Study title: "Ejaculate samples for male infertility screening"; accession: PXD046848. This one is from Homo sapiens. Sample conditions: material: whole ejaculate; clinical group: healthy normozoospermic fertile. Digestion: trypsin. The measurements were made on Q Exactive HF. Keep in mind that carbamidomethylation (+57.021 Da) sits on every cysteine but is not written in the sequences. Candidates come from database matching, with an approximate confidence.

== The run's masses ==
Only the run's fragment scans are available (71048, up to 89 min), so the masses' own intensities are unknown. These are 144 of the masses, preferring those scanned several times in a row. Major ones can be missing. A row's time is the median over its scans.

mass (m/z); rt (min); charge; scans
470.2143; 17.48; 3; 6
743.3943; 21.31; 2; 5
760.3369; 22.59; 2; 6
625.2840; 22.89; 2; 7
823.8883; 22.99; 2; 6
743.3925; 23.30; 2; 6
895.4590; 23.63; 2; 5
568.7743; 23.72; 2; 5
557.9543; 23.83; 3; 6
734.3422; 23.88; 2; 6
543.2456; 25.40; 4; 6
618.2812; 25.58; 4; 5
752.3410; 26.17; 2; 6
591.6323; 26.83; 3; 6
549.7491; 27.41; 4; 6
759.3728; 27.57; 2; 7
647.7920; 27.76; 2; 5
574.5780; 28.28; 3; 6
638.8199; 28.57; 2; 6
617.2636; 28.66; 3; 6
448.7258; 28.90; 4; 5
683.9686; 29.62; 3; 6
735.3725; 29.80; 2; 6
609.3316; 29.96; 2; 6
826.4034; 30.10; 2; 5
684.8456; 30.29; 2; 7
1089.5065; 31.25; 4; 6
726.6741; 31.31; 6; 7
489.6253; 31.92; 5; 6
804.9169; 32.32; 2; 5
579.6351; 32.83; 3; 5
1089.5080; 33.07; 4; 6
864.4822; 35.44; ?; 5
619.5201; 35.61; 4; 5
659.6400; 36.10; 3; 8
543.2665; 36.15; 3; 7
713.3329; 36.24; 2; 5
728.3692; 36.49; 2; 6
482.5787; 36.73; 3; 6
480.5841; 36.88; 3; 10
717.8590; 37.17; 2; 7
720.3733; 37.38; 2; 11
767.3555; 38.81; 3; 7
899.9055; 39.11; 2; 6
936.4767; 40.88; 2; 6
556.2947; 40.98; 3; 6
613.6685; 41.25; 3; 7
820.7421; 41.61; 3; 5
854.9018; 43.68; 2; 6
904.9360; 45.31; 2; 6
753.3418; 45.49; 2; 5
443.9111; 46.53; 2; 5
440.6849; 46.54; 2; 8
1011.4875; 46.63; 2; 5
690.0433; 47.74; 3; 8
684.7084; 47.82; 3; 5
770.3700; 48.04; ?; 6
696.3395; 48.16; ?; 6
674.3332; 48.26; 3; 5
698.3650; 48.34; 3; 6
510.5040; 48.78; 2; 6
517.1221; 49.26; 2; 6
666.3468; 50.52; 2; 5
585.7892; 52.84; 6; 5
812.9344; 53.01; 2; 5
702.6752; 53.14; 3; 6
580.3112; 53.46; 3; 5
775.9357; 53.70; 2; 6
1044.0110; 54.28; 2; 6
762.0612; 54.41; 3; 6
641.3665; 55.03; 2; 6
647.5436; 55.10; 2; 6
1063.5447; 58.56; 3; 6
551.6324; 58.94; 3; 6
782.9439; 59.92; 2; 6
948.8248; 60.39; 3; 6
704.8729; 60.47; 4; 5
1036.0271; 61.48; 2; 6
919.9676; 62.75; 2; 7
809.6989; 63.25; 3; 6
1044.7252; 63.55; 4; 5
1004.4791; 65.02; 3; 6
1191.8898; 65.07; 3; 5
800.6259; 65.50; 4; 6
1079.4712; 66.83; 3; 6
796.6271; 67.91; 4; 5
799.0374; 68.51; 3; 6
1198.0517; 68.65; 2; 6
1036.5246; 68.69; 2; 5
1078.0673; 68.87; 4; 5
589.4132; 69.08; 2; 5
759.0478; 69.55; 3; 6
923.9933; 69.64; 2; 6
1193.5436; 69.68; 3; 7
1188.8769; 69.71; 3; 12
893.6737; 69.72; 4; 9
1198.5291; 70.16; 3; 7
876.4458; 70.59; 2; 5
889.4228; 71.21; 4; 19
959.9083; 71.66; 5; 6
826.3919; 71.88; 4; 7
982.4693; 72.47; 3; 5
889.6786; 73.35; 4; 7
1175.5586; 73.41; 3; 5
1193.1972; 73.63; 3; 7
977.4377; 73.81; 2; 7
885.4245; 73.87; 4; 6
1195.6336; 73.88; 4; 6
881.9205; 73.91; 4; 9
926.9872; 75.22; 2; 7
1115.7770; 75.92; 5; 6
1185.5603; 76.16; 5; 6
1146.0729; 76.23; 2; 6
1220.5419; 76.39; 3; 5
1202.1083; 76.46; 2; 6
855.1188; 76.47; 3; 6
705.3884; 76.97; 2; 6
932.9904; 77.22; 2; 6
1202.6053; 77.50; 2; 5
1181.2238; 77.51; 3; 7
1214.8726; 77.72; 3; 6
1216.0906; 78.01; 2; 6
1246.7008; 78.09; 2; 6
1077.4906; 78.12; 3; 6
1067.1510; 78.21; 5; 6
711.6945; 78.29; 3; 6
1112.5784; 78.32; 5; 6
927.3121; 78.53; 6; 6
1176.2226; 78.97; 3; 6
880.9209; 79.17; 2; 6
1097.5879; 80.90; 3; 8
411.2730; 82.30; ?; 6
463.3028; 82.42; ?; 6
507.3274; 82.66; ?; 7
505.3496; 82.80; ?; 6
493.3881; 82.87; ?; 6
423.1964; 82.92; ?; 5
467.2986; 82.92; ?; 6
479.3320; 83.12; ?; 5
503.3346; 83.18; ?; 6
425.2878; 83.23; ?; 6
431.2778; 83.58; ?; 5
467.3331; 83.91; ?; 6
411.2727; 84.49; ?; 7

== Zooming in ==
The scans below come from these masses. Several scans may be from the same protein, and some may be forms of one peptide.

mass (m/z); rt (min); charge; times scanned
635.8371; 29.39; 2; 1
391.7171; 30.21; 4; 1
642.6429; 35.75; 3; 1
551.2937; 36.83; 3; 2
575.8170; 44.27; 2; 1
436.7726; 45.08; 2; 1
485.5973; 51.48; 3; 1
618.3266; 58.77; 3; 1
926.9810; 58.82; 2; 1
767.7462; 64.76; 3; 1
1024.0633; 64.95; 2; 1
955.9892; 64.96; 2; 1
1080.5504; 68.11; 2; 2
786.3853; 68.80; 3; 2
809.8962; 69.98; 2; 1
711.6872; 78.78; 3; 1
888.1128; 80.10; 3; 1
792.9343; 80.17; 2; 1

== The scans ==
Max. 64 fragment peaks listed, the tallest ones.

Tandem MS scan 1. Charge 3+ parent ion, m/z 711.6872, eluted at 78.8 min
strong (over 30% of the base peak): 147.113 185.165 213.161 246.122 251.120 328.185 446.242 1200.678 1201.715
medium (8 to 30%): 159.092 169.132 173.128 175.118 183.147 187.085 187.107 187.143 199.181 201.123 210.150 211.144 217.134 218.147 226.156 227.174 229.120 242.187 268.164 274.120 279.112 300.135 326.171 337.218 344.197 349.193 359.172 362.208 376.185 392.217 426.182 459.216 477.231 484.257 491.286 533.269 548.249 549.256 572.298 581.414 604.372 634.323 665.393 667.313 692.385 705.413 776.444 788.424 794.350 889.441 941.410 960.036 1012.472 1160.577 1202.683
First choice: MFFALGPVASVAFCTSPMAK isolated at M+1
P(correct): 99%
Marked peaks: 446.242: y4 | 251.120: a2 | 147.113: y1 | 1012.472: y9 | 794.350: y7 | 201.123: y2-NH3 | 634.323: y6 | 941.410: y8 | 218.147: y2 | 279.112: b2 | 268.164: LGP internal | 426.182: b3 | 300.135: PMA internal | 349.193: y3 | 533.269: y5

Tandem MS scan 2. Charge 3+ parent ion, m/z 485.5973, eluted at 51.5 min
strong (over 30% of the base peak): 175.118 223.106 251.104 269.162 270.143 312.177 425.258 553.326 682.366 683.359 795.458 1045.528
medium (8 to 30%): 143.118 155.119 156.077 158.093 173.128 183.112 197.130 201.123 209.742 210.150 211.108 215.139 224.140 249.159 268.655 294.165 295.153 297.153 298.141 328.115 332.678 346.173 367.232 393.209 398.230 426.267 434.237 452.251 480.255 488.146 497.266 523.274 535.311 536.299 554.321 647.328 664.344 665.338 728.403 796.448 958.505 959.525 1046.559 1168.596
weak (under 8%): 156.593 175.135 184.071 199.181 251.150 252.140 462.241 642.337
First choice: [-17.0265]-QVLSQQSLYLHR
P(correct): 90%
Marked peaks: 175.118: y1 | 312.177: y2 | 425.258: y3 | 183.112: a2 | 393.209: b4-H2O | 295.153: y2-NH3 | 158.093: y1-NH3 | 211.108: b2 | 294.165: y2-H2O | 156.593: y2++

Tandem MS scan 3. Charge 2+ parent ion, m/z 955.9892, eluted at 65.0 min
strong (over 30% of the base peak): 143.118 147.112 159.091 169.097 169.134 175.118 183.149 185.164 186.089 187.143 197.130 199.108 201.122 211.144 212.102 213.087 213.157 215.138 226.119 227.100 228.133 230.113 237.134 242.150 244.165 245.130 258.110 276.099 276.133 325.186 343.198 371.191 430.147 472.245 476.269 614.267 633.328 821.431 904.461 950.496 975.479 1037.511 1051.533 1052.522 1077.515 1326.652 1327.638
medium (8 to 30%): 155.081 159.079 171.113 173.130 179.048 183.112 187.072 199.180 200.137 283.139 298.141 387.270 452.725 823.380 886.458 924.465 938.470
First choice: TLQEIFQTEMTIESIK
P(correct): 99%
Marked peaks: 187.143: a2 | 472.245: b4 | 1326.652: y11 | 215.138: b2 | 343.198: b3 | 147.112: y1 | 325.186: b3-H2O | 476.269: y4 | 950.496: y8 | 1051.533: y9 | 371.191: LQE internal | 197.130: b2-H2O | 821.431: y7

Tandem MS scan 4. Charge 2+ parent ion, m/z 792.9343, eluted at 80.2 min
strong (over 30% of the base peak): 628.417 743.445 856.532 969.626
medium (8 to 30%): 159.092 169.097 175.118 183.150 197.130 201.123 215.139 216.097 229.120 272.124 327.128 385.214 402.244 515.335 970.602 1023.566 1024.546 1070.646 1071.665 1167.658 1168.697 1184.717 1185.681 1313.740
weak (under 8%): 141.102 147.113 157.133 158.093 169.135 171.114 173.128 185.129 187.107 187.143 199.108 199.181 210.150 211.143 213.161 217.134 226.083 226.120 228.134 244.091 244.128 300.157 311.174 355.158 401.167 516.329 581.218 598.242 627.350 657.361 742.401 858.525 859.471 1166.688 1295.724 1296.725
First choice: GDVENTILDILGGLR
P(correct): 99%
Marked peaks: 856.532: y8 | 743.445: y7 | 628.417: y6 | 969.626: y9 | 1070.646: y10 | 1184.717: y11 | 175.118: y1 | 402.244: y4 | 515.335: y5 | 229.120: VE internal | 272.124: b3 | 201.123: VE-CO internal | 1167.658: y11-NH3 | 197.130: TI-H2O internal | 216.097: NT internal | 385.214: y4-NH3 | 215.139: TI internal | 1313.740: y12 | 228.134: LGG internal | 1166.688: y11-H2O | 401.167: b4 | 244.128: a3 | 598.242: b6-H2O | 244.091: EN internal | 1296.725: y12-NH3 | 171.114: LG internal | 1295.724: y12-H2O | 158.093: y1-NH3 | 187.143: TI-CO internal | 226.083: EN-H2O internal

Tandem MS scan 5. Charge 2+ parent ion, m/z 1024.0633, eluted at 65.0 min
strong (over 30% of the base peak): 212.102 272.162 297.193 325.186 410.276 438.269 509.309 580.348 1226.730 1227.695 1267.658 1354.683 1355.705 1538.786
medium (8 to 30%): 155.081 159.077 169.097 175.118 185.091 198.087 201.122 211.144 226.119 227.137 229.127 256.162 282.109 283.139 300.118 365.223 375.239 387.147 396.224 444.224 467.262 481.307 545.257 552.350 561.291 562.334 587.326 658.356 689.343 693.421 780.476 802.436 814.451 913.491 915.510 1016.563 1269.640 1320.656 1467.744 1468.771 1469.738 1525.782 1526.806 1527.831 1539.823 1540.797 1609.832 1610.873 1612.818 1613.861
First choice: PGGLLAAISPQEVGVLTGPDR
P(correct): 99%
Marked peaks: 1354.683: y13 | 325.186: b4 | 1267.658: y12 | 580.348: b7 | 297.193: a4 | 212.102: b3 | 509.309: b6 | 438.269: b5 | 272.162: AIS internal | 410.276: a5 | 814.451: y8 | 1609.832: y16 | 175.118: y1 | 693.421: b8 | 159.077: TG internal | 552.350: a7 | 155.081: b2 | 658.356: y6 | 226.119: PQ internal | 185.091: SP internal | 201.122: IS internal | 780.476: b9 | 562.334: b7-H2O | 444.224: y4 | 256.162: LAA internal | 545.257: y5

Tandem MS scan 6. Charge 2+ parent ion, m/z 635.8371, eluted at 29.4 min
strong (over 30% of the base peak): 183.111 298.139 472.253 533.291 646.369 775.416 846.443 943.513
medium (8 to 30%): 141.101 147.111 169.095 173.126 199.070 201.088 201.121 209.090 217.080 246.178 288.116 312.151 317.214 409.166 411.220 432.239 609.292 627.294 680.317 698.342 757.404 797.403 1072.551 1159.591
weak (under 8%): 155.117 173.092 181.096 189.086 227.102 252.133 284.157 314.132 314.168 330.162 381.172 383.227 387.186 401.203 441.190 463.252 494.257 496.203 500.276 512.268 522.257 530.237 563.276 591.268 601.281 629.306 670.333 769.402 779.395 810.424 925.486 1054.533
First choice: AEPLTWAQLNK
P(correct): 90%
Marked peaks: 298.139: b3 | 698.342: b6 | 147.111: y1 | 201.088: b2 | 411.220: b4 | 494.257: b5-H2O | 512.268: b5 | 383.227: a4 | 173.092: a2 | 769.402: b7

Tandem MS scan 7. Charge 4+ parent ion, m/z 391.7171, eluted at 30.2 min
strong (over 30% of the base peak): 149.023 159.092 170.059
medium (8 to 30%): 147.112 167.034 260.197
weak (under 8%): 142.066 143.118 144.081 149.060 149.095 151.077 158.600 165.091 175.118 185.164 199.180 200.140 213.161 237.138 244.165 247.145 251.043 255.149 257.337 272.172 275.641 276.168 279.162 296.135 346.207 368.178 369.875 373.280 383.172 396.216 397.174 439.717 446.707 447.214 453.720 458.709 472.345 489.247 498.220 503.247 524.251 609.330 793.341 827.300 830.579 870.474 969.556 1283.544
First choice: WLGTHVCTHVILK
P(correct): 99%
Marked peaks: 159.092: imm W | 147.112: y1 | 260.197: y2 | 373.280: y3 | 272.172: a2 | 296.135: GTH internal | 870.474: y7 | 472.345: y4 | 969.556: y8

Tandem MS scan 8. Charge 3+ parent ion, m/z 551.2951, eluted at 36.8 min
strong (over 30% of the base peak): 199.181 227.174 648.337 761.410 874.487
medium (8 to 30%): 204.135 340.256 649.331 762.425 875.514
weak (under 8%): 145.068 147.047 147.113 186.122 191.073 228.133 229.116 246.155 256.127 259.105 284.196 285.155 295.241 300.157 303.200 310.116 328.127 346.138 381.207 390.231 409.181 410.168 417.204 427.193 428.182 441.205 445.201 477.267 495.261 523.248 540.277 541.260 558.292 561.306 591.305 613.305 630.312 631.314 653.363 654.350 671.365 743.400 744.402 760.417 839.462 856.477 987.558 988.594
First choice: EQYDKILDLIESGK isolated at M+1
P(correct): 35%
Marked peaks: 761.410: y7 | 874.487: y8 | 204.135: y2 | 987.558: y9 | 856.477: y8-H2O | 744.402: y7-H2O isotope | 147.113: y1 | 186.122: y2-H2O | 381.207: y7++ | 743.400: y7-H2O

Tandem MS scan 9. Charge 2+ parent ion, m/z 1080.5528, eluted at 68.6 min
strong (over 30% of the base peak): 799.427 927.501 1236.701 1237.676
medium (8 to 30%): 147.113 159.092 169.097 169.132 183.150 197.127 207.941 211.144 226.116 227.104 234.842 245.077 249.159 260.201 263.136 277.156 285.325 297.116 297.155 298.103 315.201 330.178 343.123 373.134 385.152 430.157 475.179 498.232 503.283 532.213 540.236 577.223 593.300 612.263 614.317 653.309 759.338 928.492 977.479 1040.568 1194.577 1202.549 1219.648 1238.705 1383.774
First choice: DEQGFSLFPVIGAPAQNEIK
P(correct): 99%
Marked peaks: 1236.701: y12 | 799.427: y7 | 927.501: y9 | 1040.568: y10 | 1383.774: y13 | 197.127: PV internal | 614.317: y5-NH3 | 297.155: PAQ internal | 430.157: b4 | 759.338: b7-H2O | 373.134: b3 | 503.283: y4 | 147.113: y1 | 245.077: b2 | 1219.648: y12-NH3 | 169.132: PV-CO internal | 577.223: b5 | 169.097: AP internal | 260.201: y2

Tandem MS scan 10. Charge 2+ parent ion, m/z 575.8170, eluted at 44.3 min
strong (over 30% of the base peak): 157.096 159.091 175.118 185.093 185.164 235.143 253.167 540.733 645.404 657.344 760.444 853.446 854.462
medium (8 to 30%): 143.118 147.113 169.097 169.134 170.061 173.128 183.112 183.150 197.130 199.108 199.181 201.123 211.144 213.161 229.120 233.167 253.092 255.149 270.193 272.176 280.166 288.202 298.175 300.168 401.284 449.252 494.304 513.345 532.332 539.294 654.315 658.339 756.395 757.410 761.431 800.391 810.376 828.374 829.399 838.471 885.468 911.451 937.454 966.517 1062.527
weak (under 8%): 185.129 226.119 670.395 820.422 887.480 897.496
First choice: SPLPVFAYTR
P(correct): 98%
Marked peaks: 853.446: y7 | 657.344: y5 | 175.118: y1 | 185.093: b2 | 157.096: a2 | 756.395: y6 | 966.517: y8 | 298.175: b3 | 494.304: b5 | 280.166: b3-H2O

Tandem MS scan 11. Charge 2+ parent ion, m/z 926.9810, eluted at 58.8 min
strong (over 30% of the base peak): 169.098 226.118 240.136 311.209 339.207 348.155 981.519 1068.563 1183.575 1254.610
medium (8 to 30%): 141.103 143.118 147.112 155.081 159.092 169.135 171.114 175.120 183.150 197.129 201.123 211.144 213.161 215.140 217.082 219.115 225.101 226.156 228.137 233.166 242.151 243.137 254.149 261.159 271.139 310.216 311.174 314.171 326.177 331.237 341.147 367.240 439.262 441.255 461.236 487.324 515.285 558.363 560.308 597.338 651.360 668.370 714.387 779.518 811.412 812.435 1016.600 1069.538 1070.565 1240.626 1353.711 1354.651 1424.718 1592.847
First choice: FLPAAVADSGIYTCIVR
P(correct): 99%
Marked peaks: 240.136: PAA internal | 1254.610: y11 | 1183.575: y10 | 981.519: y8 | 175.120: y1 | 811.412: y6 | 233.166: a2 | 1424.718: y13 | 242.151: AAV internal | 261.159: b2

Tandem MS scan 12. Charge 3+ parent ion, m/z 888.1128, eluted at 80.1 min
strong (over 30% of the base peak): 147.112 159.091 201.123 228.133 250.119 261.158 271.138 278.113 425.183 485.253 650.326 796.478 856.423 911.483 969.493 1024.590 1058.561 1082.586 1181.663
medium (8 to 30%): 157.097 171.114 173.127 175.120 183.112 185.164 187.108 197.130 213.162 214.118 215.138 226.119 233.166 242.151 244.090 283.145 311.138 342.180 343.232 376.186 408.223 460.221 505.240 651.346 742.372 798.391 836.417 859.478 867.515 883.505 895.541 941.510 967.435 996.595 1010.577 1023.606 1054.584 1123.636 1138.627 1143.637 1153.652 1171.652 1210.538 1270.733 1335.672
First choice: LRDDIENLLVVTANEMWNQFNK
P(correct): 99%
Marked peaks: 969.493: b8 | 1082.586: b9 | 856.423: b7 | 1181.663: b10 | 650.326: y5 | 159.091: imm W | 147.112: y1 | 485.253: b8++ | 261.158: y2 | 836.417: y6 | 798.391: y20+++ | 941.510: a8 | 1054.584: a9 | 1153.652: a10 | 742.372: b6 | 1210.538: y9 | 967.435: y7 | 408.223: y3

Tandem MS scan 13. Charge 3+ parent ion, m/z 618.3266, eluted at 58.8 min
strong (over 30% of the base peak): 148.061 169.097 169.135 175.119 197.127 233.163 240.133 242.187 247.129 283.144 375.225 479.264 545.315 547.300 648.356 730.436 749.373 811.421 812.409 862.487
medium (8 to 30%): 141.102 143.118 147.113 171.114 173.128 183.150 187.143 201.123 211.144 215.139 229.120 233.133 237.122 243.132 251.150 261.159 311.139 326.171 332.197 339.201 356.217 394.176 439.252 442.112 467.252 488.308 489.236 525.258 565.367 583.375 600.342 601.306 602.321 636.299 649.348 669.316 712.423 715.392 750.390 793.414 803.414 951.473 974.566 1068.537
The same neutral mass as scan 11, in a different charge state and at about the same time. The peaks in common include scan 11's b2, y1 and y6.
First choice: FLPAAVADSGIYTCIVR
P(correct): 90%
Marked peaks: 811.421: y6 | 233.163: a2 | 648.356: y5 | 175.119: y1 | 547.300: y4 | 261.159: b2 | 793.414: y6-H2O | 1068.537: y9

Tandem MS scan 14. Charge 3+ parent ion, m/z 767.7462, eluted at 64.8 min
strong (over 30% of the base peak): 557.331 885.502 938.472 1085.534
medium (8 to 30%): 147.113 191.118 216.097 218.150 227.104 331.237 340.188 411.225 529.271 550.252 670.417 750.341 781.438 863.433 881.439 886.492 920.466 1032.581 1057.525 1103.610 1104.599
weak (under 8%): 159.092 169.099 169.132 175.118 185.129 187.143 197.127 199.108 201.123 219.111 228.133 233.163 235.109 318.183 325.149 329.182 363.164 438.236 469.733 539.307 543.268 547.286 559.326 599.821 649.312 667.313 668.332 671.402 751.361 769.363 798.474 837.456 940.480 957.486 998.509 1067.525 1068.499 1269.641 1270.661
First choice: VGHSQGTTIGFIAFSQIPELAK
P(correct): 99%
Marked peaks: 557.331: y5 | 938.472: b10 | 1085.534: b11 | 885.502: y8 | 1032.581: y9 | 1103.610: y10 | 340.188: IPE internal | 670.417: y6 | 227.104: PE internal | 147.113: y1 | 411.225: PELA internal | 331.237: y3 | 750.341: b8-H2O | 216.097: SQ internal | 218.150: y2 | 881.439: b9 | 191.118: AF-CO internal | 781.438: y7-NH3 | 863.433: b9-H2O | 920.466: b10-H2O | 1067.525: b11-H2O | 469.733: b10++ | 1269.641: b13 | 543.268: b11++ | 798.474: y7 | 199.108: PE-CO internal | 201.123: y2-NH3 | 219.111: AF internal | 318.183: IGF internal | 363.164: FSQ internal | 667.313: b7 | 185.129: IA internal | 599.821: b12++ | 649.312: b7-H2O | 329.182: SQI internal | 1068.499: b11-NH3 | 235.109: FS internal

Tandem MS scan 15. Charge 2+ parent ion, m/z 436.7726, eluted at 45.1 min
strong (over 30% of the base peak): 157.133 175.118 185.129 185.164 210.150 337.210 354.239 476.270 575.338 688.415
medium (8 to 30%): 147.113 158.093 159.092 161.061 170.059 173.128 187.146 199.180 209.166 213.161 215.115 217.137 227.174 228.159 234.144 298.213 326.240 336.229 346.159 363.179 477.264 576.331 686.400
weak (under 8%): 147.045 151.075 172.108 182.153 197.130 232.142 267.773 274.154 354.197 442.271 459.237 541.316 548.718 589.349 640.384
First choice: ALLVLMGR
P(correct): 99%
Marked peaks: 157.133: a2 | 476.270: y4 | 575.338: y5 | 185.129: b2 | 688.415: y6 | 185.164: LV-CO internal | 175.118: y1 | 213.161: LV internal | 363.179: y3 | 298.213: b3 | 227.174: LL internal | 346.159: y3-NH3 | 158.093: y1-NH3 | 199.180: LL-CO internal | 215.115: y2-NH3 | 232.142: y2 | 459.237: y4-NH3

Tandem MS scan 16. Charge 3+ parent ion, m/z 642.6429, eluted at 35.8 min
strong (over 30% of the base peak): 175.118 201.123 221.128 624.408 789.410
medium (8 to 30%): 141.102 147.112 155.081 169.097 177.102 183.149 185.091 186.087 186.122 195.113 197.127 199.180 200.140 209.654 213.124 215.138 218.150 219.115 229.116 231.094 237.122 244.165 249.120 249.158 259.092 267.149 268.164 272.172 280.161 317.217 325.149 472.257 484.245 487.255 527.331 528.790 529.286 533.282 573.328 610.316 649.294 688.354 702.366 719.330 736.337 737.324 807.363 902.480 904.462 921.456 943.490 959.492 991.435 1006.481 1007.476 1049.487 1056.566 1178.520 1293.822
First choice: TFEEIKEEIASCGDVAK
P(correct): 99%
Marked peaks: 221.128: a2 | 201.123: y2-NH3 | 807.363: y8 | 147.112: y1 | 249.120: b2 | 736.337: y7 | 218.150: y2 | 1178.520: y11 | 1007.476: b8 isotope | 1006.481: b8 | 317.217: y3 | 649.294: y6 | 1049.487: y10 | 719.330: b12++ | 200.140: y2-H2O | 325.149: y6++

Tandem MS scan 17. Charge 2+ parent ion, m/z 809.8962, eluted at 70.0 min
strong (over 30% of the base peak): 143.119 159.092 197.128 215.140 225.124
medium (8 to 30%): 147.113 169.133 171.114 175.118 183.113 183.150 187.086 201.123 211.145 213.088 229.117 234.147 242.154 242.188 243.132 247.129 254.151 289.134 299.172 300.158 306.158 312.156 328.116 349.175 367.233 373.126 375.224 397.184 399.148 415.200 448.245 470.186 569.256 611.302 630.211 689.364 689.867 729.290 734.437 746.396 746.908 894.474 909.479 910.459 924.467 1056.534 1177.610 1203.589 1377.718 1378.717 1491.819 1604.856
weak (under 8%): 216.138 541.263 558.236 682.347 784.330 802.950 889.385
First choice: EVWFFGLQYVDSK isolated at M+1
P(correct): 85%
Marked peaks: 159.092: imm W | 201.123: a2 | 1056.534: y9 | 909.479: y8 | 147.113: y1 | 234.147: y2 | 397.184: b3-H2O | 611.302: y5 | 349.175: y3 | 415.200: b3 | 229.117: b2 | 448.245: y4 | 1203.589: y10 | 299.172: GLQ internal | 216.138: y2-H2O

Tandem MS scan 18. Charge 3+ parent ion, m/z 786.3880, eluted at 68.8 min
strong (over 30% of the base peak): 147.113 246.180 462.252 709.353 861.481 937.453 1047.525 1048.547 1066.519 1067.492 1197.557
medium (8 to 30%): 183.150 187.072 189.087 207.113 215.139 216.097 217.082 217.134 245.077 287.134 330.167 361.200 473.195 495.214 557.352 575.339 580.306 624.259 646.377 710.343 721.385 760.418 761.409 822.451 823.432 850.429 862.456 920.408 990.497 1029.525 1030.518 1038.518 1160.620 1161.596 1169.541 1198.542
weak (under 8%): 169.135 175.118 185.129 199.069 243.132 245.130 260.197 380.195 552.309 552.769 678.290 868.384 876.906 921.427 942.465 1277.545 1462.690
First choice: SEIIHELDEMIGETNALTDVK
P(correct): 99%
Marked peaks: 1066.519: b9 | 1047.525: y10 | 1197.557: b10 | 147.113: y1 | 937.453: b8 | 709.353: b6 | 861.481: y8 | 246.180: y2 | 462.252: y4 | 575.339: y5 | 822.451: b7 | 217.082: b2 | 760.418: y7 | 580.306: b5 | 990.497: y9 | 646.377: y6 | 330.167: b3 | 1160.620: y11 | 1030.518: y10-NH3 | 1029.525: y10-H2O | 287.134: TNA internal | 215.139: LT internal | 245.077: DE internal | 216.097: TN internal | 187.072: GE internal | 189.087: a2 | 185.129: AL internal | 245.130: MI internal | 199.069: b2-H2O | 243.132: EI internal | 380.195: IHE internal

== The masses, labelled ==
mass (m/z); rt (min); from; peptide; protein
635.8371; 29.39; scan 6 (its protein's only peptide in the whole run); AEPLTWAQLNK; ERVK-16 (rests on one peptide)
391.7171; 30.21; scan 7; WLGTHVCTHVILK; LIPA
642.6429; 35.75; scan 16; TFEEIKEEIASCGDVAK; CPQ
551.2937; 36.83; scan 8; EQYDKILDLIESGK isolated at M+1 (only a guess); ALDH1A1, if the peptide is right
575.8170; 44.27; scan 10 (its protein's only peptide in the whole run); SPLPVFAYTR; SPAM1 (rests on one peptide)
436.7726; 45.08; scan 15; ALLVLMGR; PFN3
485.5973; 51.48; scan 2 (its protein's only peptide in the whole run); [-17.0265]-QVLSQQSLYLHR; TRIM16L (or a close relative) (rests on one peptide)
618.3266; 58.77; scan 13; FLPAAVADSGIYTCIVR; IL1RL1
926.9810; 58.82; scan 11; FLPAAVADSGIYTCIVR; IL1RL1
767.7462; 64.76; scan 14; VGHSQGTTIGFIAFSQIPELAK; LIPA
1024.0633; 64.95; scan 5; PGGLLAAISPQEVGVLTGPDR; PFN3
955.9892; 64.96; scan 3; TLQEIFQTEMTIESIK; TEKT3
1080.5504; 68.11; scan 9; DEQGFSLFPVIGAPAQNEIK; IL1RL1
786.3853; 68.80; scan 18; SEIIHELDEMIGETNALTDVK; TEKT3
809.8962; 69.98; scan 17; EVWFFGLQYVDSK isolated at M+1; RDX
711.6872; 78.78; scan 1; MFFALGPVASVAFCTSPMAK isolated at M+1; LIPA
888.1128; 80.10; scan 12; LRDDIENLLVVTANEMWNQFNK; TEKT3
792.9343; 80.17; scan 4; GDVENTILDILGGLR; GMPR

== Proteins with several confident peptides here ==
- Scans 1, 7 and 14: 3 peptides of Lysosomal acid lipase/cholesteryl ester hydrolase (LIPA, P38571). These scans cover residues 171-192, 196-215 and 242-254 of its 399 residues.
- Scans 3, 12 and 18: 3 peptides of Tektin-3 (TEKT3, Q9BXF9). These scans cover residues 158-178, 321-342 and 368-383 of its 490 residues.
- Scans 5 and 15: 2 peptides of Profilin-3 (PFN3, P60673). These scans cover residues 36-56 and 106-113 of its 137 residues.
- Scans 9, 11 and 13: 2 peptides of Interleukin-1 receptor-like 1 (IL1RL1, Q01638). These scans cover residues 74-90 and 204-223 of its 556 residues.